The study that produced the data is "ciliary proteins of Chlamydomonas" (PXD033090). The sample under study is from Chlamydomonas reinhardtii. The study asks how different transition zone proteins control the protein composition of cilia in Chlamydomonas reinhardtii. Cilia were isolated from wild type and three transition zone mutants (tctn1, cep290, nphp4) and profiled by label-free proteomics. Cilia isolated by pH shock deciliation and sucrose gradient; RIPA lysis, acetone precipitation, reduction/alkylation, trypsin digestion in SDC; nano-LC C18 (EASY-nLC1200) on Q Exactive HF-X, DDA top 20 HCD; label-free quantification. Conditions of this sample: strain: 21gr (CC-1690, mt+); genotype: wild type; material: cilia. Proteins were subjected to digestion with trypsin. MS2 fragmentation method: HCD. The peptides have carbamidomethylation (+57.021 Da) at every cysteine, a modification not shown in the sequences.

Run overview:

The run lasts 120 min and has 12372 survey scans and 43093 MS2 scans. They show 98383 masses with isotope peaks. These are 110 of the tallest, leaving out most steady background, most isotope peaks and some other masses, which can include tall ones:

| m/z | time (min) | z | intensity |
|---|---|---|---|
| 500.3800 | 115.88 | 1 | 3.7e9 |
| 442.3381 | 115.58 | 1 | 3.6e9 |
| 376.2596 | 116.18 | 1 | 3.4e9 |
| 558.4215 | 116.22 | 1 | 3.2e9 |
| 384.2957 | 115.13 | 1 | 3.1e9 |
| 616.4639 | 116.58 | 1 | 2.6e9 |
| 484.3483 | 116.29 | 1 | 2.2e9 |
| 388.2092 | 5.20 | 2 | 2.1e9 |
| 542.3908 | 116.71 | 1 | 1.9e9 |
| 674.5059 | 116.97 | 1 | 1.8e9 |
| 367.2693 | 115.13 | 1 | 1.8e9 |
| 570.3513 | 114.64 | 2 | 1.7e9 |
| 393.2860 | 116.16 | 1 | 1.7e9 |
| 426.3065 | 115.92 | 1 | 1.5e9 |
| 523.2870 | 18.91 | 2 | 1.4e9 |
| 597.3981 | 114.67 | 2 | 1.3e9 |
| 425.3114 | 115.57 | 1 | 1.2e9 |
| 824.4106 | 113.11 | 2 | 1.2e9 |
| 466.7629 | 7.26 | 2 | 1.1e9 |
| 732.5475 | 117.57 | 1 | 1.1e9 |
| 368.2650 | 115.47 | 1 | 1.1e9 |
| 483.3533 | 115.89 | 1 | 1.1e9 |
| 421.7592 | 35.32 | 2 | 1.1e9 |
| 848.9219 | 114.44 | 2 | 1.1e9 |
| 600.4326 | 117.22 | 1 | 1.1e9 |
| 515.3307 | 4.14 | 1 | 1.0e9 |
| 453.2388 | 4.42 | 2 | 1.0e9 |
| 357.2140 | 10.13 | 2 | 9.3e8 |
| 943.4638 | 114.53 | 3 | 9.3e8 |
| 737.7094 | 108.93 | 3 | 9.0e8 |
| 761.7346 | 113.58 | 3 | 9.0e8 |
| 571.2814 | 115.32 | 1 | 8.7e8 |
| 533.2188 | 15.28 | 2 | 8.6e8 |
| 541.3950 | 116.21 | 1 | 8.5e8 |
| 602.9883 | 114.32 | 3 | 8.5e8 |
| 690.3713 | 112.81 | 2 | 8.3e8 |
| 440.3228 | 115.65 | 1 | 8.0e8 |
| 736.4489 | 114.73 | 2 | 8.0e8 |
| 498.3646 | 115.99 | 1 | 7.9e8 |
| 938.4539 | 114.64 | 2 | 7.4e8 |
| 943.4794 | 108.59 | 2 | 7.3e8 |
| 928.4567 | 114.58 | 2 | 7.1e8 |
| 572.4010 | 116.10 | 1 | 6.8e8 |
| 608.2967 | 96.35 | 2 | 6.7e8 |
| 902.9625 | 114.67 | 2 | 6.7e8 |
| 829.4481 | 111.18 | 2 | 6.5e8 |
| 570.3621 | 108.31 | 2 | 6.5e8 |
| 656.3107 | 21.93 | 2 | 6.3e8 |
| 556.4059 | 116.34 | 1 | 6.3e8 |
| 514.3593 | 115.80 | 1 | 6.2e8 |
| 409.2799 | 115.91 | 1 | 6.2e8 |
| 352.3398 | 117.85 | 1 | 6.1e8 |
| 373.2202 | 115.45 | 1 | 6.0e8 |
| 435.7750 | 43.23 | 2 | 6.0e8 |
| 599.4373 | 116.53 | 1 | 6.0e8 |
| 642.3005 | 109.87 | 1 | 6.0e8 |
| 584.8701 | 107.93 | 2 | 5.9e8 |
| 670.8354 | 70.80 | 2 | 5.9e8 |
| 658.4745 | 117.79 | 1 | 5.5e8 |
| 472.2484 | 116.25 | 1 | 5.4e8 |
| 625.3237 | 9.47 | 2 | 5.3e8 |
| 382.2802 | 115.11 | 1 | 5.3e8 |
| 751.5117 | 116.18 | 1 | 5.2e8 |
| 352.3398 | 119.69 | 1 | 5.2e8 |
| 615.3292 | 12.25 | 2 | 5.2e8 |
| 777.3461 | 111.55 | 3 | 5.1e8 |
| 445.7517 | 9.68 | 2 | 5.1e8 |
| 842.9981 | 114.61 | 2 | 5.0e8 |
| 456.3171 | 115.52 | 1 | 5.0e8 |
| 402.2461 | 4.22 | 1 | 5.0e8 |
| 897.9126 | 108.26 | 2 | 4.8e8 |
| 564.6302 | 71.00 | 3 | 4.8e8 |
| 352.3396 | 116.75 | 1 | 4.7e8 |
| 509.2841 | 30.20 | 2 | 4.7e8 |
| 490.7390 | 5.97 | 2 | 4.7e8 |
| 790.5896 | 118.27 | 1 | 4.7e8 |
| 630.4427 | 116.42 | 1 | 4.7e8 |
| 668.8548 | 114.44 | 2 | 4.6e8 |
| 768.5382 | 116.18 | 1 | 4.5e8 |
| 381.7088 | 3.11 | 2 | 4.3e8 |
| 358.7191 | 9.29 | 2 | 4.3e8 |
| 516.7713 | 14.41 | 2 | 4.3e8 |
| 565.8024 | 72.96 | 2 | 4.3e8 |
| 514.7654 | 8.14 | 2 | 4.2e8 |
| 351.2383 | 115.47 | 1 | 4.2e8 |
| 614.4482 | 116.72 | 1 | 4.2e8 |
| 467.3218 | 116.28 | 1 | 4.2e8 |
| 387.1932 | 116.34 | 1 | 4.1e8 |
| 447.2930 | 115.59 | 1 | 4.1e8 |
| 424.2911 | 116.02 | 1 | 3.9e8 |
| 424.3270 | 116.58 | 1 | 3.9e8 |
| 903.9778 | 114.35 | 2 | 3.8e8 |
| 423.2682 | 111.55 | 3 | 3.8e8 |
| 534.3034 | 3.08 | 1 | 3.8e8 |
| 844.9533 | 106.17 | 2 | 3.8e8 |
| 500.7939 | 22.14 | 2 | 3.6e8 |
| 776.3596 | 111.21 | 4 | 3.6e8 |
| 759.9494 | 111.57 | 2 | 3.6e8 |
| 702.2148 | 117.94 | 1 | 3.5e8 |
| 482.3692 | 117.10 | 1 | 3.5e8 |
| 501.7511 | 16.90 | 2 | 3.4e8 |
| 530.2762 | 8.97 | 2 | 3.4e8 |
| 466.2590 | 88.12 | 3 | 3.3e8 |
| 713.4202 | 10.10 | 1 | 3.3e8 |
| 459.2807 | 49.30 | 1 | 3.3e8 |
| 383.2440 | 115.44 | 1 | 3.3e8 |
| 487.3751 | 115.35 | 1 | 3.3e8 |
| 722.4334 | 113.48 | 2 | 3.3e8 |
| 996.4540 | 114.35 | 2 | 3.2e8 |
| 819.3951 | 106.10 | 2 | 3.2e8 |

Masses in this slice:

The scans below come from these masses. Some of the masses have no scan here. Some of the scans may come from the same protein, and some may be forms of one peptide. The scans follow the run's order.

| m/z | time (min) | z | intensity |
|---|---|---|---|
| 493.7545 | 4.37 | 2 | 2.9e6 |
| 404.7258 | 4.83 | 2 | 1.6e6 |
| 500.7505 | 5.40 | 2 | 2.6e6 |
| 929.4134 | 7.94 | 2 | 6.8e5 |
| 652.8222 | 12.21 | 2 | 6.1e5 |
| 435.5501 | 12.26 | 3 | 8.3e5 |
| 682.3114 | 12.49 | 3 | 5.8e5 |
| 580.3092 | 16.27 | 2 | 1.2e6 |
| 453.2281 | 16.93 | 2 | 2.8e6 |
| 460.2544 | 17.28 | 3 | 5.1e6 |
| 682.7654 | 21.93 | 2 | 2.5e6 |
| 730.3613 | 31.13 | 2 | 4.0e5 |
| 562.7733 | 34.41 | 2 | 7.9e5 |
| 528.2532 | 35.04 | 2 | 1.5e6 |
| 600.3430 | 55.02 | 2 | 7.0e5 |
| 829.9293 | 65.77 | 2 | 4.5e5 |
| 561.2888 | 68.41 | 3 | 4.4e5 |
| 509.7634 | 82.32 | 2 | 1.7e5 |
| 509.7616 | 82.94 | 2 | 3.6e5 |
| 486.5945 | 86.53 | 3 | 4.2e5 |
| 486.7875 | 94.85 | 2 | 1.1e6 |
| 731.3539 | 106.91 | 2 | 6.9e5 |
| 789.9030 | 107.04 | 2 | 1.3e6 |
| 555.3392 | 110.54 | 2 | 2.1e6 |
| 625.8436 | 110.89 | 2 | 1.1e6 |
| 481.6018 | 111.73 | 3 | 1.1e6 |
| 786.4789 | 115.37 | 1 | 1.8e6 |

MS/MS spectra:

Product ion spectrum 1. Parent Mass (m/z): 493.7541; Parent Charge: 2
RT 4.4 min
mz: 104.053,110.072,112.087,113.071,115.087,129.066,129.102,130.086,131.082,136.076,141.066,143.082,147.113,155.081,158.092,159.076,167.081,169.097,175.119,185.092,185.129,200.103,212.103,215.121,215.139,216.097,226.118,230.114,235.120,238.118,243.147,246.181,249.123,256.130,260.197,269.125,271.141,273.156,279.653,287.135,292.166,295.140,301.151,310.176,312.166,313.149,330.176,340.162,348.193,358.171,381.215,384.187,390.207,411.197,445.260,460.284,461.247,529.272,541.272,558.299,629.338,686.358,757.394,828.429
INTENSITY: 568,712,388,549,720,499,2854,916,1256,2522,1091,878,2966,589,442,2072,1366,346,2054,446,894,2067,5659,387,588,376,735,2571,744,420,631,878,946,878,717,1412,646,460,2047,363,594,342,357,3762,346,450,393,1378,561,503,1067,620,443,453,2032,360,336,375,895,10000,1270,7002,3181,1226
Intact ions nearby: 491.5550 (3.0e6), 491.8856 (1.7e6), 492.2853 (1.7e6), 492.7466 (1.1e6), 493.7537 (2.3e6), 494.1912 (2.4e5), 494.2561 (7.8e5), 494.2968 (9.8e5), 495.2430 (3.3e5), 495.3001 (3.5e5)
Candidate sequences:
* ASAAGAPASQR (99%)
Ions assigned: 558.299: y5, 686.358: y7, 212.103: b3-H2O, 757.394: y8, 230.114: b3, 159.076: b2, 200.103: int(AAG), 175.119: y1, 279.653: y5²⁺, 269.125: int(ASQ-H2O), 340.162: b5-H2O, 629.338: y6, 131.082: a2, 828.429: y9, 141.066: b2-H2O, 541.272: y5-NH3, 143.082: int(AA), 256.130: int(PAS), 226.118: int(GAP), 115.087: int(AA-CO), 271.141: y5-NH3²⁺, 384.187: int(PASQ), 358.171: b5, 129.066: int(AG), 273.156: a4, 411.197: b6-H2O, 390.207: y3, 158.092: y1-NH3, 238.118: int(PAS-H2O), 330.176: a5, 112.087: immonium R-NH3, 216.097: int(SQ), 287.135: int(ASQ), 301.151: b4, 169.097: int(AP), 461.247: y4

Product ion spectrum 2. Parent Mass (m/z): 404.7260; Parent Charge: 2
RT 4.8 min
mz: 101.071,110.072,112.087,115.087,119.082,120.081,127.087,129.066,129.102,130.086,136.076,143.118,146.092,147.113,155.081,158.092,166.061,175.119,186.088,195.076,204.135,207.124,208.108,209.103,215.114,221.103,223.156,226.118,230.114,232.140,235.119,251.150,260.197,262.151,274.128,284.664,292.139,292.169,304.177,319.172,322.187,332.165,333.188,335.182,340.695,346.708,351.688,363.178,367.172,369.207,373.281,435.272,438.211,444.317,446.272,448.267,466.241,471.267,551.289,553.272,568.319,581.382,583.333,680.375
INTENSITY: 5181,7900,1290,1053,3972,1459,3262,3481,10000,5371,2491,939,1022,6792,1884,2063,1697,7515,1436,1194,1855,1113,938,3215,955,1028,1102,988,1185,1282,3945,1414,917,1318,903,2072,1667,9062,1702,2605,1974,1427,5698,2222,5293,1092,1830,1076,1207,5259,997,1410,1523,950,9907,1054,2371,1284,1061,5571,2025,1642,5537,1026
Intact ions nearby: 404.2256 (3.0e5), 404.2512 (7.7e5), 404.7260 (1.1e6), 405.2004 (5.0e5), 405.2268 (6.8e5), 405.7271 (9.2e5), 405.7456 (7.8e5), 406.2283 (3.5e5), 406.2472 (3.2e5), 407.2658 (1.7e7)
Candidate sequences:
* AGPHIASR (99%)
Ions assigned: 446.272: y4, 292.169: y5²⁺, 110.072: immonium H, 175.119: y1, 333.188: y3, 583.333: y5, 340.695: y6²⁺, 369.207: y7²⁺, 101.071: a2, 235.119: int(PH), 129.066: b2, 127.087: int(GP-CO), 335.182: a4, 158.092: y1-NH3, 322.187: int(HIA), 155.081: int(GP), 292.139: int(GPH), 251.150: int(HI), 262.151: y2, 112.087: immonium R-NH3, 207.124: int(PH-CO), 223.156: int(HI-CO), 363.178: b4, 226.118: b3, 208.108: b3-H2O

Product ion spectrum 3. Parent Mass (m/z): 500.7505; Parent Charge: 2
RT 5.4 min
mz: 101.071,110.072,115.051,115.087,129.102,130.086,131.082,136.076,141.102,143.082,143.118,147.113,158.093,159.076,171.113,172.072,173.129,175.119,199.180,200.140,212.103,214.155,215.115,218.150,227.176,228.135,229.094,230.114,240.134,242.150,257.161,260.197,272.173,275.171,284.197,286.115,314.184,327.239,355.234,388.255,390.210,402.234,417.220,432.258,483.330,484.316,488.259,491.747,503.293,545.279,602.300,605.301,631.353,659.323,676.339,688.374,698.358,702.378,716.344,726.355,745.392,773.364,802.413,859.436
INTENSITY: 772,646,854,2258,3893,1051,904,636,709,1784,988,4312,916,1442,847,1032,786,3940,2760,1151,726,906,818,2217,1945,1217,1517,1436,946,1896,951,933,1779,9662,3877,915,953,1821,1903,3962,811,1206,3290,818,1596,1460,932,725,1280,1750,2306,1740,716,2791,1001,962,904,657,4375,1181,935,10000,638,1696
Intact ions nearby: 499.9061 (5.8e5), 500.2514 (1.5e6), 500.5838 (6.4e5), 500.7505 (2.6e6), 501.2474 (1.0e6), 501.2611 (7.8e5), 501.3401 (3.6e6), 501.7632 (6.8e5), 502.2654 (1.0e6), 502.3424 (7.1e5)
Candidate sequences:
* GGIGGGGGAGGAGR (99%)
Ions assigned: 773.364: y11, 716.344: y10, 175.119: y1, 417.220: y5, 659.323: y9, 602.300: y8, 545.279: y7, 229.094: int(GGGG), 228.135: b3, 200.140: a3, 172.072: int(GGG), 488.259: y6, 158.093: y1-NH3, 115.051: b2, 215.115: y2-NH3, 491.747: prec-H2O²⁺

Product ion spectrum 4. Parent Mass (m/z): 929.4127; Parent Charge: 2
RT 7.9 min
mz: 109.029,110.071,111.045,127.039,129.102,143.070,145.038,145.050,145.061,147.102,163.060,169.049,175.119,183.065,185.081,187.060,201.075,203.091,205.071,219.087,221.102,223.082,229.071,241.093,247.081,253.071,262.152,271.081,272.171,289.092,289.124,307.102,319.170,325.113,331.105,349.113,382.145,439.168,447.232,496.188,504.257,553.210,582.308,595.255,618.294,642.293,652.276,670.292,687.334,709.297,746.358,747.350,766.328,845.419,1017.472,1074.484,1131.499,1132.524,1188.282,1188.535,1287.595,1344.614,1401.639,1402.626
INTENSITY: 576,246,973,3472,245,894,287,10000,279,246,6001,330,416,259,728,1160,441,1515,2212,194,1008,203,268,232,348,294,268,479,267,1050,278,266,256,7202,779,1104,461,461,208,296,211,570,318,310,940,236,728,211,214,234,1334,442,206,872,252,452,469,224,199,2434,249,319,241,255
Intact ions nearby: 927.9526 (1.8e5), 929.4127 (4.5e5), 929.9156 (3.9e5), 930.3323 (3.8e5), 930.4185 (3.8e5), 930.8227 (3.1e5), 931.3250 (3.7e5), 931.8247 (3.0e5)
Candidate sequences:
* GGGGGGGGGGVGGGGDVGAGGGGAGSR (99%)
Ions assigned: 1188.535: y16, 746.358: y10, 618.294: y8, 845.419: y11, 652.276: b11-H2O, 553.210: b10-H2O, 1131.499: y15, 439.168: b8-H2O, 382.145: b7-H2O, 1074.484: y14, 175.119: y1, 1344.614: y18, 496.188: b9-H2O, 262.152: y2, 319.170: y3, 1017.472: y13, 1287.595: y17, 1401.639: y19, 642.293: a11, 709.297: b12-H2O, 670.292: b11, 504.257: y6, 447.232: y5, 766.328: b13-H2O

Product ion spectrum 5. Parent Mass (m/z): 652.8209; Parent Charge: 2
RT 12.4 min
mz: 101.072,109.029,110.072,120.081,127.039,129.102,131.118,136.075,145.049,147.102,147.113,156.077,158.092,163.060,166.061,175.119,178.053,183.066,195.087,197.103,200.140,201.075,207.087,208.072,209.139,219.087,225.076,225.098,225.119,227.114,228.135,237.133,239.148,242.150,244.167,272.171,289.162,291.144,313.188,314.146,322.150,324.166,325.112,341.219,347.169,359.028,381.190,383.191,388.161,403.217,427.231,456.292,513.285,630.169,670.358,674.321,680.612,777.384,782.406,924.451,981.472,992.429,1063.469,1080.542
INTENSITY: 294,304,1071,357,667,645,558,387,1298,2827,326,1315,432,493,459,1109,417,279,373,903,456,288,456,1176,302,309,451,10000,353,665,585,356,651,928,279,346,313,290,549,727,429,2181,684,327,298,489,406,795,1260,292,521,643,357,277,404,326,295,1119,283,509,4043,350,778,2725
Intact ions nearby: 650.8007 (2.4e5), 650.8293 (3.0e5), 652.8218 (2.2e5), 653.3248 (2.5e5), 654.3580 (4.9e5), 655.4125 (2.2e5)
Candidate sequences:
* SHVGFGSSVASNR (99%)
Ions assigned: 225.098: b2, 981.472: y10, 1080.542: y11, 324.166: b3, 777.384: y8, 175.119: y1, 110.072: immonium H, 197.103: a2, 924.451: y9, 207.087: b2-H2O, 158.092: y1-NH3, 381.190: b4, 120.081: immonium F, 237.133: int(HV), 289.162: y2, 209.139: int(HV-CO)

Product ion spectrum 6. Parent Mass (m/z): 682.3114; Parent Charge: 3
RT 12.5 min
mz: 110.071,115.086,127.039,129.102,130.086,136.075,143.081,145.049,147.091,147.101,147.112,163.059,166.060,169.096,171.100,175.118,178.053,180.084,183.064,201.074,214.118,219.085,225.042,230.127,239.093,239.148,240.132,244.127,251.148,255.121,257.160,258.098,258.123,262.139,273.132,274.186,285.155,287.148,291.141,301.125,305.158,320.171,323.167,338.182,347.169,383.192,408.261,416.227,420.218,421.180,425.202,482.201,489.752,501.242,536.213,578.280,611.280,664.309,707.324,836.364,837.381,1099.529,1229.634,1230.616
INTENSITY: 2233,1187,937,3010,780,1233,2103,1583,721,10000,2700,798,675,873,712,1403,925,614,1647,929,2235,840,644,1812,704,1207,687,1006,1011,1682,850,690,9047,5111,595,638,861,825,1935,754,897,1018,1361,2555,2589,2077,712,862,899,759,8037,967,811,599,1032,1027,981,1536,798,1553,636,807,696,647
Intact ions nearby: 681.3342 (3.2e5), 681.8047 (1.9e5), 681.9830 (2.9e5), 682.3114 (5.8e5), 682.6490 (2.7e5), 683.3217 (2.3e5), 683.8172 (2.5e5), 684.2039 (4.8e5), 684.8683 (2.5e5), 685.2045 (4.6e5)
Candidate sequences:
* AAAAAGSGHAGESAVEESAASSR picked at isotope +1 (90%)
Ions assigned: 338.182: b5-H2O, 214.118: b3, 110.071: immonium H, 143.081: b2, 383.192: b10²⁺, 836.364: y8, 175.118: y1, 115.086: a2, 578.280: y6, 420.218: y4, 285.155: b4, 257.160: a4, 707.324: y7

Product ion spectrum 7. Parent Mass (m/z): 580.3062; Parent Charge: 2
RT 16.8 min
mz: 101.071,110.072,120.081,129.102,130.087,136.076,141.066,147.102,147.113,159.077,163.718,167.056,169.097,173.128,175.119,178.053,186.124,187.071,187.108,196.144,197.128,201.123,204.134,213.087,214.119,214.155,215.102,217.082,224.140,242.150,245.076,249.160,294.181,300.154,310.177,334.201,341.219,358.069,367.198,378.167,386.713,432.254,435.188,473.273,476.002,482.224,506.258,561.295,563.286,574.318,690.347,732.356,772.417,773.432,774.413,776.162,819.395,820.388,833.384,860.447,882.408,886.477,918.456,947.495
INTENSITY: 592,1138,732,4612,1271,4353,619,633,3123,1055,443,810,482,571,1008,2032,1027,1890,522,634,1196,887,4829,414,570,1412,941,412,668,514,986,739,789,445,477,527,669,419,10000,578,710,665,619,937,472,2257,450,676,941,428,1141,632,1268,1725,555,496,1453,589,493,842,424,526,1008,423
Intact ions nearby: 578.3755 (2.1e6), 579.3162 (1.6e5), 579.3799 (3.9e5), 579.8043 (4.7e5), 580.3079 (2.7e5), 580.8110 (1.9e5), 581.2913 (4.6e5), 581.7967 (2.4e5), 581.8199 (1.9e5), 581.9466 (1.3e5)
Candidate sequences:
* GELSPTTPSAAK picked at isotope +1 (90%)
Ions assigned: 129.102: y1-H2O, 147.113: y1, 187.071: b2, 130.087: y1-NH3, 772.417: y8, 159.077: a2, 473.273: y5, 201.123: y2-NH3, 386.713: y8²⁺, 300.154: b3, 574.318: y6

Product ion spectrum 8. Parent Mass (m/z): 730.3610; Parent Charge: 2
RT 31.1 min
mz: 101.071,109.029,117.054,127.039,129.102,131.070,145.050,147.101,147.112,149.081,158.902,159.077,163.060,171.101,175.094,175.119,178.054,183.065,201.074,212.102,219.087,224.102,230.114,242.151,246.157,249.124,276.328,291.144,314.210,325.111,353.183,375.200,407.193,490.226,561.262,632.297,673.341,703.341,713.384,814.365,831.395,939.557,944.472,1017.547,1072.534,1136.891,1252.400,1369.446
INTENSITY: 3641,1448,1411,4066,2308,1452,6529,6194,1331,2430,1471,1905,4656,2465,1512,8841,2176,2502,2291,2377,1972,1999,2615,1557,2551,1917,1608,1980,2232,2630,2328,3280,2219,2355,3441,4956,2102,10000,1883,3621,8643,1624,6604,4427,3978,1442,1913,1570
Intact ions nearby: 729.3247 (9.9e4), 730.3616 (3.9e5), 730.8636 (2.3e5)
Candidate sequences:
* ASTQQLQAAADEAR (99%)
Ions assigned: 703.341: y7, 175.119: y1, 831.395: y8, 944.472: y9, 632.297: y6, 1072.534: y10, 101.071: immonium Q, 814.365: y8-NH3, 561.262: y5, 375.200: y3, 230.114: int(TQ), 246.157: y2, 212.102: int(TQ-H2O), 490.226: y4, 407.193: y8-H2O²⁺, 159.077: b2, 242.151: int(QL)

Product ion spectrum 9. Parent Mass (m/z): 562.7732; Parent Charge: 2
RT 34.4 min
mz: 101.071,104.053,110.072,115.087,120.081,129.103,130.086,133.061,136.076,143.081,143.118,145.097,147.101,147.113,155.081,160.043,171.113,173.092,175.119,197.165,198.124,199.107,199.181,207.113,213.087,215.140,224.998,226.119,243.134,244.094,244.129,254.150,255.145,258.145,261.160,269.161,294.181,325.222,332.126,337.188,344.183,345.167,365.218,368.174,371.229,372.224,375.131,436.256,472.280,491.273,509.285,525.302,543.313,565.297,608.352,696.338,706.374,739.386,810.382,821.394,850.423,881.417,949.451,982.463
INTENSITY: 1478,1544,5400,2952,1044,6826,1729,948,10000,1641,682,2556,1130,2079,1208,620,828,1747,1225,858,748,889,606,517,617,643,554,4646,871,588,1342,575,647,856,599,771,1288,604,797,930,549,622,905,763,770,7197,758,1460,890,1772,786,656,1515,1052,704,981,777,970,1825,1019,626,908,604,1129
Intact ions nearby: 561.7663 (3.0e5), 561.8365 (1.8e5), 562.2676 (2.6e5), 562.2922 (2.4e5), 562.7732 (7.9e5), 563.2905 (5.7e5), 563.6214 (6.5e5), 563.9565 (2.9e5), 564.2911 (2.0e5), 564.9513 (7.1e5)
Candidate sequences:
* AATANMEAAFK (99%)
Ions assigned: 129.103: y1-H2O, 226.119: b3-H2O, 115.087: a2, 147.113: y1, 810.382: y7, 130.086: y1-NH3, 143.081: b2, 104.053: immonium M, 436.256: y4, 244.129: b3, 294.181: y2, 982.463: y9, 565.297: y5, 120.081: immonium F, 696.338: y6, 881.417: y8, 365.218: y3, 332.126: int(MEA), 375.131: int(NME)
Probable co-eluting peptide: KLETAYDQMVHPQK/3 at m/z 563.29, with 371.229: b3, 372.224: y3, 509.285: y4, 543.313: b5, 608.352: y5, 706.374: b6, 739.386: y6

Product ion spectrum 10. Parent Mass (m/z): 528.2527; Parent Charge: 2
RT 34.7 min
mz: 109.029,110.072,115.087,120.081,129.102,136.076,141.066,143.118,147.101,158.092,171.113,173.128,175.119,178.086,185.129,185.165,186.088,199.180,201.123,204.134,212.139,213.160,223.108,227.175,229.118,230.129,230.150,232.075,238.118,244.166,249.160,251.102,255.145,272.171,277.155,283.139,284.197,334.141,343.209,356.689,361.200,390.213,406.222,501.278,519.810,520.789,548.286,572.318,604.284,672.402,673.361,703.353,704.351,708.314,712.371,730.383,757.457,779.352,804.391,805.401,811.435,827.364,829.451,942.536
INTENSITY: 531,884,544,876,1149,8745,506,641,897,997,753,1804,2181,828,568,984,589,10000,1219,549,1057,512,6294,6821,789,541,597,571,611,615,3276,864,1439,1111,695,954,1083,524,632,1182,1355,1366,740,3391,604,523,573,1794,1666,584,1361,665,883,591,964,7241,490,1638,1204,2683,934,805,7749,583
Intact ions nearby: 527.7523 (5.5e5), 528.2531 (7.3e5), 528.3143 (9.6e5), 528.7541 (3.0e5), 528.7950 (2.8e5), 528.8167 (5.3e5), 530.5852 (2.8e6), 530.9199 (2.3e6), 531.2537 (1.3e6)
Candidate sequences:
* YLACGTWGK (90%)
Ions assigned: 136.076: immonium Y, 249.160: a2, 779.352: y7, 390.213: y3, 129.102: y1-H2O, 277.155: b2, 708.314: y6, 548.286: y5, 204.134: y2
Probable co-eluting peptide: LLVGTAGTAPR/2 at m/z 528.31, with 175.119: y1, 227.175: b2, 272.171: y2, 343.209: y3, 501.278: y5, 572.318: y6, 673.361: y7, 730.383: y8, 829.451: y9, 942.536: y10

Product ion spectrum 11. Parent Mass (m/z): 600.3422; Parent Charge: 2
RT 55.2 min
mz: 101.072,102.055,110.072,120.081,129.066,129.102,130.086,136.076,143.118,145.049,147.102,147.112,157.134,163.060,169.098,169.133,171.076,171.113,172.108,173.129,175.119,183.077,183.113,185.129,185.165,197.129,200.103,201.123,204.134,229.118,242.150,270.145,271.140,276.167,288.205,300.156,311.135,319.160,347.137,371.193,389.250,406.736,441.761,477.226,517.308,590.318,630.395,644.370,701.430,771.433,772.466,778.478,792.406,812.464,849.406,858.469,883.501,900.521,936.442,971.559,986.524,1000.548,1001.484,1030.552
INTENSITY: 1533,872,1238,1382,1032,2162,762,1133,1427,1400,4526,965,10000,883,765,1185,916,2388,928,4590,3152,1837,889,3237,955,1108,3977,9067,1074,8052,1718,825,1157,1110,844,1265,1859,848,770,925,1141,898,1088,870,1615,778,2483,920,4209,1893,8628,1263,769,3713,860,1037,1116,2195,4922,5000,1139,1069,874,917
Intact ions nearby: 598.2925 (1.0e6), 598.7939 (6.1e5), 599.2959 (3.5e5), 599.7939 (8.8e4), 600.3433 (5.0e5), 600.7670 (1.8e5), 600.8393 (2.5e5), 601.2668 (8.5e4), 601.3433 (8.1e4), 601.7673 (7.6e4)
Candidate sequences:
* VEAQAALQTIR (99%)
Ions assigned: 201.123: a2, 772.466: y7, 229.118: b2, 971.559: y9, 701.430: y6, 175.119: y1, 630.395: y5, 900.521: y8, 517.308: y4, 101.072: immonium Q, 300.156: b3, 271.140: int(AQA), 389.250: y3, 883.501: y8-NH3, 441.761: y8-H2O²⁺, 102.055: immonium E, 288.205: y2

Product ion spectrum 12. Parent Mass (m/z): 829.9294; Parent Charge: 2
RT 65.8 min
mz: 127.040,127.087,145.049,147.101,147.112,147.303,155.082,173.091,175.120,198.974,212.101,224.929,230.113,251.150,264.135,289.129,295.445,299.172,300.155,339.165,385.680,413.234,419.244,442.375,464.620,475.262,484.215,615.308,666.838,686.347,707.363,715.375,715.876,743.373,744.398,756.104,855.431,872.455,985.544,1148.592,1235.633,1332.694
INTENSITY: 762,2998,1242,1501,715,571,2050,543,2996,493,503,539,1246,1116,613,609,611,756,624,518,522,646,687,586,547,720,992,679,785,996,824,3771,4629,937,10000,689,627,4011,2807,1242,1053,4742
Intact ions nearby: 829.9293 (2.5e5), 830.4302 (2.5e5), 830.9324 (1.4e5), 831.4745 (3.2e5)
Candidate sequences:
* TAGPPSYLQPTASAAAR (99%)
Ions assigned: 744.398: y8, 1332.694: y13, 715.876: y14²⁺ M+1, 872.455: y9, 715.375: y14²⁺, 175.120: y1, 985.544: y10, 155.082: b2-H2O, 230.113: b3, 1148.592: y11, 1235.633: y12, 686.347: int(PPSYLQ), 666.838: y13²⁺, 475.262: y5, 855.431: y9-NH3, 173.091: b2, 339.165: int(GPPS), 212.101: b3-H2O

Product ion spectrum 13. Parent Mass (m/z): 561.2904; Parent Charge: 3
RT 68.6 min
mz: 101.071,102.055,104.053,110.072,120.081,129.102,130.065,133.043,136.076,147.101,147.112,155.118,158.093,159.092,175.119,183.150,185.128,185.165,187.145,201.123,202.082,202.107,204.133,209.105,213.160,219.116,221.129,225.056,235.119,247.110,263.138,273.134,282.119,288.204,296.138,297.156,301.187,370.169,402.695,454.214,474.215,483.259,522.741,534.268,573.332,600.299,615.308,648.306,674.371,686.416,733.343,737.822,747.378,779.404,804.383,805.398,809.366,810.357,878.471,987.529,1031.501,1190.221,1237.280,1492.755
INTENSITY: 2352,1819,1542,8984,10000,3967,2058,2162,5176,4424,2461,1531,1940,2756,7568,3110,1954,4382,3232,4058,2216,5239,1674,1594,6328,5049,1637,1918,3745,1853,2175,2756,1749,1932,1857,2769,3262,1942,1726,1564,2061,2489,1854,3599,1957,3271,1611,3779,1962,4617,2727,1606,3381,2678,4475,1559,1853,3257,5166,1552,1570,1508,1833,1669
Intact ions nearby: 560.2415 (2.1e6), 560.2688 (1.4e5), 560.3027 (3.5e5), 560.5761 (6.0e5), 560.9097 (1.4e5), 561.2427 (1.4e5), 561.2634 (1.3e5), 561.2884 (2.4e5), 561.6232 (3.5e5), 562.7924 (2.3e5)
Candidate sequences:
* LPSGGAPAGAVAAAHFCK (90%)
Ions assigned: 120.081: immonium F, 110.072: immonium H, 878.471: b11, 804.383: y7, 129.102: y1-H2O, 600.299: y12²⁺, 183.150: a2, 297.156: int(GAPA), 733.343: y6, 779.404: b10, 483.259: b6, 147.112: y1, 202.082: int(SGG), 133.043: immonium C(cam), 370.169: int(PSGGA), 296.138: y4²⁺, 402.695: y7²⁺, 1031.501: y10, 454.214: y3

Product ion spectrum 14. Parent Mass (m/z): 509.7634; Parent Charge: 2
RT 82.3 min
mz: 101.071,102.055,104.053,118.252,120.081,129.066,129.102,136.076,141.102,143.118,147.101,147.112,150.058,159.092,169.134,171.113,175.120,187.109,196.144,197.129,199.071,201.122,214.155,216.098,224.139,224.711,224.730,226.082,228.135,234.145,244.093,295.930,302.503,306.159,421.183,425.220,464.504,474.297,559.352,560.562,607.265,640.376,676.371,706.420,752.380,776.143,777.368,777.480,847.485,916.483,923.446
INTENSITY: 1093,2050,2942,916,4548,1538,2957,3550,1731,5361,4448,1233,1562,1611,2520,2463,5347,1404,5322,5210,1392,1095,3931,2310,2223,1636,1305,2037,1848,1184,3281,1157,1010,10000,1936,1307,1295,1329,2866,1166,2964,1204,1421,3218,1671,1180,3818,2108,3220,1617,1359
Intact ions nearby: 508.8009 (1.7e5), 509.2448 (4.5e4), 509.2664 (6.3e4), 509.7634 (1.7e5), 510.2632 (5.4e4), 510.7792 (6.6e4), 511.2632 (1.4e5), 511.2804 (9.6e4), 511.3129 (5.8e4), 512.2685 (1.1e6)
Candidate sequences:
* QIAVWDMR (99%)
Ions assigned: 306.159: y2, 175.120: y1, 214.155: a2, 777.368: y6, 607.265: y4, 104.053: immonium M, 224.139: b2-H2O, 421.183: y3, 159.092: immonium W, 101.071: a1

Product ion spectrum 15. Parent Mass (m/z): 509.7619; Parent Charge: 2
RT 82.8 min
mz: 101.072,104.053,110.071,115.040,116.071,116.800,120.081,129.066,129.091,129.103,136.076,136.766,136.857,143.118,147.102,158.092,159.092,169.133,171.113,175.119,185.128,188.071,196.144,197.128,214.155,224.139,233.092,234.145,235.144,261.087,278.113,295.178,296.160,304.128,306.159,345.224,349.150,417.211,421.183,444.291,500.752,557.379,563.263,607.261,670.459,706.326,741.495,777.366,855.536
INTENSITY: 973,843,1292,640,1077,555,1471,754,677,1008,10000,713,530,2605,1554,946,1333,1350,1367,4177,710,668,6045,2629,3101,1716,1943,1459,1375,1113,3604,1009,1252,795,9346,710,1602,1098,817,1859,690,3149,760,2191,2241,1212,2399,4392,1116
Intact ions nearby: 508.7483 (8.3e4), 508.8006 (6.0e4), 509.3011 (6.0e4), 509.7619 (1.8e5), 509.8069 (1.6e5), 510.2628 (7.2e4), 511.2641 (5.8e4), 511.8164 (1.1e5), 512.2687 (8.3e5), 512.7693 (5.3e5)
Same precursor as scan 14. Recurring here: scan 14's y1, y2, y3, y4 and y6.
Candidate sequences:
* QIAVWDMR (99%)
Ions assigned: 306.159: y2, 777.366: y6, 175.119: y1, 214.155: a2, 607.261: y4, 224.139: b2-H2O, 159.092: immonium W, 296.160: b3-NH3, 706.326: y5, 295.178: b3-H2O, 101.072: a1, 158.092: y1-NH3, 104.053: immonium M, 421.183: y3, 304.128: y4²⁺, 500.752: prec-H2O²⁺
Probable co-eluting peptide: YNALLVAVR/2 at m/z 509.81, with 278.113: b2, 345.224: y3, 349.150: b3, 444.291: y4, 670.459: y6, 741.495: y7, 855.536: y8

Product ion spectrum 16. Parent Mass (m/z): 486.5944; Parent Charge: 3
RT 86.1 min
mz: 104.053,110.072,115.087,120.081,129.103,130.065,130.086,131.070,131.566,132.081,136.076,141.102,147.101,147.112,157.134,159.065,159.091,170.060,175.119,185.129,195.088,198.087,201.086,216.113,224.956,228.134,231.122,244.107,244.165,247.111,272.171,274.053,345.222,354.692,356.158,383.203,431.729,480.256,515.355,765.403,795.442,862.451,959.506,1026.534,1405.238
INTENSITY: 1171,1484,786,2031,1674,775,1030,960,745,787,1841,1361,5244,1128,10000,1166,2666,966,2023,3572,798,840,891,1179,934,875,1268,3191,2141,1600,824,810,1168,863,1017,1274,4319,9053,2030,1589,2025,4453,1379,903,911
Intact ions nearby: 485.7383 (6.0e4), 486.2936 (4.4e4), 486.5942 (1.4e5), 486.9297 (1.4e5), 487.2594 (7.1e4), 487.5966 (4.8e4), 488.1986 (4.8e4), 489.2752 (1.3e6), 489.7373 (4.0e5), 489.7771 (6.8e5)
Candidate sequences:
* ALGWAPPGPHELGR (99%)
Ions assigned: 157.134: a2, 480.256: y9²⁺, 862.451: y8, 431.729: y8²⁺, 185.129: b2, 244.107: int(GW), 159.091: immonium W, 175.119: y1, 765.403: y7, 110.072: immonium H, 959.506: y9, 383.203: y7²⁺, 216.113: int(GW-CO), 345.222: y3, 354.692: y6²⁺

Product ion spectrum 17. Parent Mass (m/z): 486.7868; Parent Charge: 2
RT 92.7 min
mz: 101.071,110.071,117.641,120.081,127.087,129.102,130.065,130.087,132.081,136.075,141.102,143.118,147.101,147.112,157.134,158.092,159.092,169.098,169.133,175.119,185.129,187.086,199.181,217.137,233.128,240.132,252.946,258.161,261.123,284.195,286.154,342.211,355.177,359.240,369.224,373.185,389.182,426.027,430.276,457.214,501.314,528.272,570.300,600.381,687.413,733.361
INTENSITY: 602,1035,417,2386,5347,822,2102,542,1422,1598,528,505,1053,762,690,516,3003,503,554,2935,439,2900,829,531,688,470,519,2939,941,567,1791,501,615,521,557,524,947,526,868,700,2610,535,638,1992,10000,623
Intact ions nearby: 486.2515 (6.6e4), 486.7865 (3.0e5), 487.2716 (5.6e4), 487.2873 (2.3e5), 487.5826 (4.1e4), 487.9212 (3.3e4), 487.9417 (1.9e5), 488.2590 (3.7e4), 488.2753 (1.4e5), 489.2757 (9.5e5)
Candidate sequences:
* VWSVAAALR (98%)
Ions assigned: 687.413: y7, 159.092: immonium W, 258.161: a2, 175.119: y1, 501.314: y5, 600.381: y6, 286.154: b2, 430.276: y4, 157.134: int(AL-CO), 355.177: b3-H2O, 373.185: b3, 359.240: y3, 158.092: y1-NH3, 342.211: y3-NH3, 185.129: int(AL)

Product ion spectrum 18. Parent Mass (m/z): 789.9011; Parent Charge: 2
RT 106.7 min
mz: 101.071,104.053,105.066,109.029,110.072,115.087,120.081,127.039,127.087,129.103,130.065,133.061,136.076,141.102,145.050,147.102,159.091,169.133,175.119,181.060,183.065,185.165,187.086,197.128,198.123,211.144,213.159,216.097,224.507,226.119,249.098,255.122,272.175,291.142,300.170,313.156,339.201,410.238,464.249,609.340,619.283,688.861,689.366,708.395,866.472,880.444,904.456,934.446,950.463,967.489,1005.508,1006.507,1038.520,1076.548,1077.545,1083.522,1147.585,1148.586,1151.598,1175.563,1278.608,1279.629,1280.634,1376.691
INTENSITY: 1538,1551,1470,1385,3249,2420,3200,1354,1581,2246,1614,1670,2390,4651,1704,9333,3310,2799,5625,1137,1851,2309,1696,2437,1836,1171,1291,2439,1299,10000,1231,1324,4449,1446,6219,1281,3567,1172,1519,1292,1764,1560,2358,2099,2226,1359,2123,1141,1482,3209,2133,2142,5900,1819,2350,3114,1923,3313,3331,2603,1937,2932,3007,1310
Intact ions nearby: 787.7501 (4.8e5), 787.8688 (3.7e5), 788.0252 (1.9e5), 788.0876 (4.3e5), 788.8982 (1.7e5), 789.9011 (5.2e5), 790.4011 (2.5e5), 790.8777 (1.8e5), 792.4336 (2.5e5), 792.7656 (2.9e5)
Candidate sequences:
* AMPQLASGDVYGTLR (99%)
Ions assigned: 1038.520: y10, 175.119: y1, 1151.598: y11, 967.489: y9, 136.076: immonium Y, 689.366: y13²⁺ M+1, 708.395: y6, 688.861: y13²⁺, 104.053: immonium M, 101.071: immonium Q, 950.463: y9-NH3, 880.444: y8, 1376.691: y13, 609.340: y5

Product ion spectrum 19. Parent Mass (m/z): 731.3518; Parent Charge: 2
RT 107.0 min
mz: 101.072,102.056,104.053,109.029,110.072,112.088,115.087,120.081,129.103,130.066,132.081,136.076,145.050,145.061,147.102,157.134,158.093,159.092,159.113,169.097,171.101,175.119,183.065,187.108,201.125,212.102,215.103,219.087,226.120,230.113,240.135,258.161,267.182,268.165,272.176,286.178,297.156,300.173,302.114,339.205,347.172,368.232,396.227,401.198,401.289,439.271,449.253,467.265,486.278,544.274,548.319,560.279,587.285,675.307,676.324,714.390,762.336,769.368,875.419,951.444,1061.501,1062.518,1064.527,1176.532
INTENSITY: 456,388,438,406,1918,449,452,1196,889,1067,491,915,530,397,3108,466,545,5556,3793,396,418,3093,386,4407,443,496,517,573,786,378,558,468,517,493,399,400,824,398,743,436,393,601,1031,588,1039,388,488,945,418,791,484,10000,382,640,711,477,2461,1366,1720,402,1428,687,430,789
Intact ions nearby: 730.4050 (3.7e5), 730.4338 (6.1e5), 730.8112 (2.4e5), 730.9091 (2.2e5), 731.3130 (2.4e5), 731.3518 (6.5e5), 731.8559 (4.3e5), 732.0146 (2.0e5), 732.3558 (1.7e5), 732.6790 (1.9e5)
Candidate sequences:
* SVVDWLSDPGSSGR (99%)
Ions assigned: 560.279: y6, 159.092: immonium W, 187.108: b2, 159.113: a2, 175.119: y1, 762.336: y8, 875.419: y9, 1061.501: y10, 1176.532: y11, 302.114: int(DW), 675.307: y7, 401.198: b4, 158.093: y1-NH3, 215.103: int(VD), 268.165: b3-H2O, 112.088: immonium R-NH3, 201.125: int(LS), 286.178: b3, 272.176: int(WL-CO), 300.173: int(WL), 145.061: int(GS), 169.097: b2-H2O, 587.285: b5

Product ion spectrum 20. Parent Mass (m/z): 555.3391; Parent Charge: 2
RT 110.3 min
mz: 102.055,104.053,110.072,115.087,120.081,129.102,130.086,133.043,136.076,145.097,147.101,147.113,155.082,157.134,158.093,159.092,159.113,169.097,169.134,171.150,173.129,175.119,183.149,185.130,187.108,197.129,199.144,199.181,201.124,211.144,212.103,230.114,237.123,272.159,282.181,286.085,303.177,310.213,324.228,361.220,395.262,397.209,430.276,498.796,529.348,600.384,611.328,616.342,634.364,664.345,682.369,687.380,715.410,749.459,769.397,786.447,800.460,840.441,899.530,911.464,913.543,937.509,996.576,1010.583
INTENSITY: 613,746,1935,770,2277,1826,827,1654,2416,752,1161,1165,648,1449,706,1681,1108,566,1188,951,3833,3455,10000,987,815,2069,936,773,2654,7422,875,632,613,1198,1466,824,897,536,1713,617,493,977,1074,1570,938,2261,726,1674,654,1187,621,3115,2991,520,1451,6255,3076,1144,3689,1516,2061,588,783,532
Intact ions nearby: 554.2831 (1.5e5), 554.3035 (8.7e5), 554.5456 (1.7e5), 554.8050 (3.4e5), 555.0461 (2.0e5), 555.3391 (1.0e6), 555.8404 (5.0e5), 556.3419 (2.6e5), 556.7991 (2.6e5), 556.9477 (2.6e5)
Candidate sequences:
* LPLADAVAAIR (99%)
Ions assigned: 183.149: a2, 211.144: b2, 786.447: y8, 899.530: y9, 175.119: y1, 715.410: y7, 600.384: y6, 324.228: b3, 498.796: y10²⁺, 282.181: int(PLA), 157.134: int(LA-CO), 430.276: y4, 185.130: int(LA), 397.209: int(PLAD), 529.348: y5, 996.576: y10, 158.093: y1-NH3, 395.262: b4

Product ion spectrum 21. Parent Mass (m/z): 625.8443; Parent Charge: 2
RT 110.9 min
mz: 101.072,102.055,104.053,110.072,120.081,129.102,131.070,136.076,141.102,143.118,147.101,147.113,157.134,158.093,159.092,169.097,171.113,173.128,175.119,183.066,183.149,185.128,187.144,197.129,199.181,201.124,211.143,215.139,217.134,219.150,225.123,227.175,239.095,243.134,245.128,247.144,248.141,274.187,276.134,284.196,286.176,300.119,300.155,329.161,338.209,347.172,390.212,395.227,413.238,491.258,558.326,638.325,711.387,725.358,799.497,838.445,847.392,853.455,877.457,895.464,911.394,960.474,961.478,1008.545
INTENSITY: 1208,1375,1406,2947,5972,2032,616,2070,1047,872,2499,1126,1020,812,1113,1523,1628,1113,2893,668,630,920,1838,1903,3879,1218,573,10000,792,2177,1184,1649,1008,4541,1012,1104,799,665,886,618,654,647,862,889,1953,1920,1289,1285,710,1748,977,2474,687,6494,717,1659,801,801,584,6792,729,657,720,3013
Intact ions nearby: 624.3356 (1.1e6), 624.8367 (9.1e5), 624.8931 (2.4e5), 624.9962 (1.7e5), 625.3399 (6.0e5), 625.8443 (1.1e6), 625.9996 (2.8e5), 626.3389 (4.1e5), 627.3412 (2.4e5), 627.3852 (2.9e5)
Candidate sequences:
* ELLGLSFTGASR (99%)
Ions assigned: 215.139: a2, 895.464: y9, 725.358: y7, 120.081: immonium F, 243.134: b2, 199.181: int(LL-CO), 1008.545: y10, 175.119: y1, 638.325: y6, 338.209: b3-H2O, 491.258: y5, 838.445: y8, 227.175: int(LL), 171.113: int(LG), 102.055: a1, 390.212: y4, 395.227: b4-H2O, 201.124: int(LS), 225.123: b2-H2O, 173.128: int(LS-CO), 245.128: y2-NH3, 143.118: int(LG-CO), 158.093: y1-NH3, 413.238: b4, 284.196: int(LLG), 877.457: y9-H2O

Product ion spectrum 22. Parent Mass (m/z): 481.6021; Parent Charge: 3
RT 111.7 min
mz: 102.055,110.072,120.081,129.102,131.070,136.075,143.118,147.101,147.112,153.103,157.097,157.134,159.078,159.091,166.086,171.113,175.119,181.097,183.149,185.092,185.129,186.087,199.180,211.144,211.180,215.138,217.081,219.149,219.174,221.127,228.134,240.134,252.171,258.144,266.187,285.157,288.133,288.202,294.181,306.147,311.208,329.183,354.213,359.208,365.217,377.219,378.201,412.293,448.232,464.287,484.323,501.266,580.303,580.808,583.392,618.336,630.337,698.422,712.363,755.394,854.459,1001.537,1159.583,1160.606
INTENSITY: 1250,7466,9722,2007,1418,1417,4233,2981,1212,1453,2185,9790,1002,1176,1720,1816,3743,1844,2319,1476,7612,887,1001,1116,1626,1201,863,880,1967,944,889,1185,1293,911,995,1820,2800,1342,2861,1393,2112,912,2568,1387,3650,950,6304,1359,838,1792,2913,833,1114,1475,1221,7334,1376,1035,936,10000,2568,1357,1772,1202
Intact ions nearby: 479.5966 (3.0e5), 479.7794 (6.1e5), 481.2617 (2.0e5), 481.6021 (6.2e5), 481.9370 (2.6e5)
Candidate sequences:
* IAVGTFVHGLSWR (99%)
Ions assigned: 755.394: y6, 157.134: a2, 120.081: immonium F, 185.129: b2, 110.072: immonium H, 618.336: y5, 378.201: y6²⁺, 143.118: int(AV-CO), 175.119: y1, 288.133: int(GTF-H2O), 854.459: y7, 157.097: int(VG), 129.102: int(VG-CO), 171.113: int(AV), 1159.583: y10, 580.808: y10²⁺ M+1, 306.147: int(GTF), 1001.537: y8, 240.134: int(VGT-H2O), 159.091: immonium W, 580.303: y10²⁺, 159.078: int(GT), 266.187: b3-H2O, 329.183: int(AVGT), 258.144: int(VGT), 228.134: int(AVG), 448.232: y3, 501.266: y8²⁺

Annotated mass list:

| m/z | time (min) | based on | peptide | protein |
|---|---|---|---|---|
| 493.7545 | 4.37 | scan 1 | ASAAGAPASQR | Uncharacterized protein (A0A2K3E742) |
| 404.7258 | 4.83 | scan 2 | AGPHIASR | Uncharacterized protein (A0A2K3E742) |
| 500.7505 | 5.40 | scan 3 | GGIGGGGGAGGAGR | Uncharacterized protein (A0A2K3DBU0) |
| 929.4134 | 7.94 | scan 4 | GGGGGGGGGGVGGGGDVGAGGGGAGSR | Uncharacterized protein (A0A2K3DBU0) |
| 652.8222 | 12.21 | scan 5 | SHVGFGSSVASNR | Uncharacterized protein (A0A2K3E742) |
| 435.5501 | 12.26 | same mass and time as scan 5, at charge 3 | SHVGFGSSVASNR | Uncharacterized protein (A0A2K3E742) |
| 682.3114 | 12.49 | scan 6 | AAAAAGSGHAGESAVEESAASSR picked at isotope +1 | Uncharacterized protein (A0A2K3E742) |
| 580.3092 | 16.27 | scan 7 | GELSPTTPSAAK picked at isotope +1 | EF-hand domain-containing protein (A0A2K3E450) |
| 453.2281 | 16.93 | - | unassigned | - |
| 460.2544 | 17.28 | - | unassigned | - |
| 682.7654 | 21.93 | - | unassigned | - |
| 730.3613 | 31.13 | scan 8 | ASTQQLQAAADEAR | Uncharacterized protein (A0A2K3E742) |
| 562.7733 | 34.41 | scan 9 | AATANMEAAFK | Uncharacterized protein (A0A2K3E742) |
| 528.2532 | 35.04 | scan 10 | YLACGTWGK | Uncharacterized protein (A0A2K3DBU0) |
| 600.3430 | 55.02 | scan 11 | VEAQAALQTIR | Uncharacterized protein (A0A2K3E742) |
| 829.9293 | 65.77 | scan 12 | TAGPPSYLQPTASAAAR | Uncharacterized protein (A0A2K3E742) |
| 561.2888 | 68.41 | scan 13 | LPSGGAPAGAVAAAHFCK | Uncharacterized protein (A0A2K3DBU0) |
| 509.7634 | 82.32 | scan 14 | QIAVWDMR | Uncharacterized protein (A0A2K3DBU0) |
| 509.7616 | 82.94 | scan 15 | QIAVWDMR | Uncharacterized protein (A0A2K3DBU0) |
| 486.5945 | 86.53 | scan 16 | ALGWAPPGPHELGR | Uncharacterized protein (A0A2K3E742) |
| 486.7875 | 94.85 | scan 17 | VWSVAAALR | Uncharacterized protein (A0A2K3DBU0) |
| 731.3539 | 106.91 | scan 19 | SVVDWLSDPGSSGR | Uncharacterized protein (A0A2K3DBU0) |
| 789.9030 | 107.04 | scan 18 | AMPQLASGDVYGTLR | Uncharacterized protein (A0A2K3DBU0) |
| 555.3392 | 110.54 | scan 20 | LPLADAVAAIR | Uncharacterized protein (A0A2K3E742) |
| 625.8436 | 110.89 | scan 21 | ELLGLSFTGASR | Uncharacterized protein (A0A2K3E742) |
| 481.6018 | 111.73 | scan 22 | IAVGTFVHGLSWR | Uncharacterized protein (A0A2K3DBU0) |
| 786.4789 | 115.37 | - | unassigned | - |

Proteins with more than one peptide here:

- Scans 1, 2, 5, 6, 8, 9, 11, 12, 16, 20 and 21: 11 peptides of Uncharacterized protein (CHLRE_01g034500v5, A0A2K3E742). These scans cover residues 77-90, 104-114, 819-829, 1092-1102, 1978-1989, 2679-2686, 3282-3292, 3735-3747, 3896-3918, 3932-3948 and 4150-4163 of its 4587 residues.
- Scans 3, 4, 10, 13, 14, 15, 17, 18, 19 and 22: 9 peptides of Uncharacterized protein (CHLRE_10g460100v5, A0A2K3DBU0). These scans cover residues 438-455, 910-923, 1109-1122, 1391-1398, 1454-1480, 1484-1498, 1585-1593, 2054-2062 and 2122-2134 of its 2206 residues.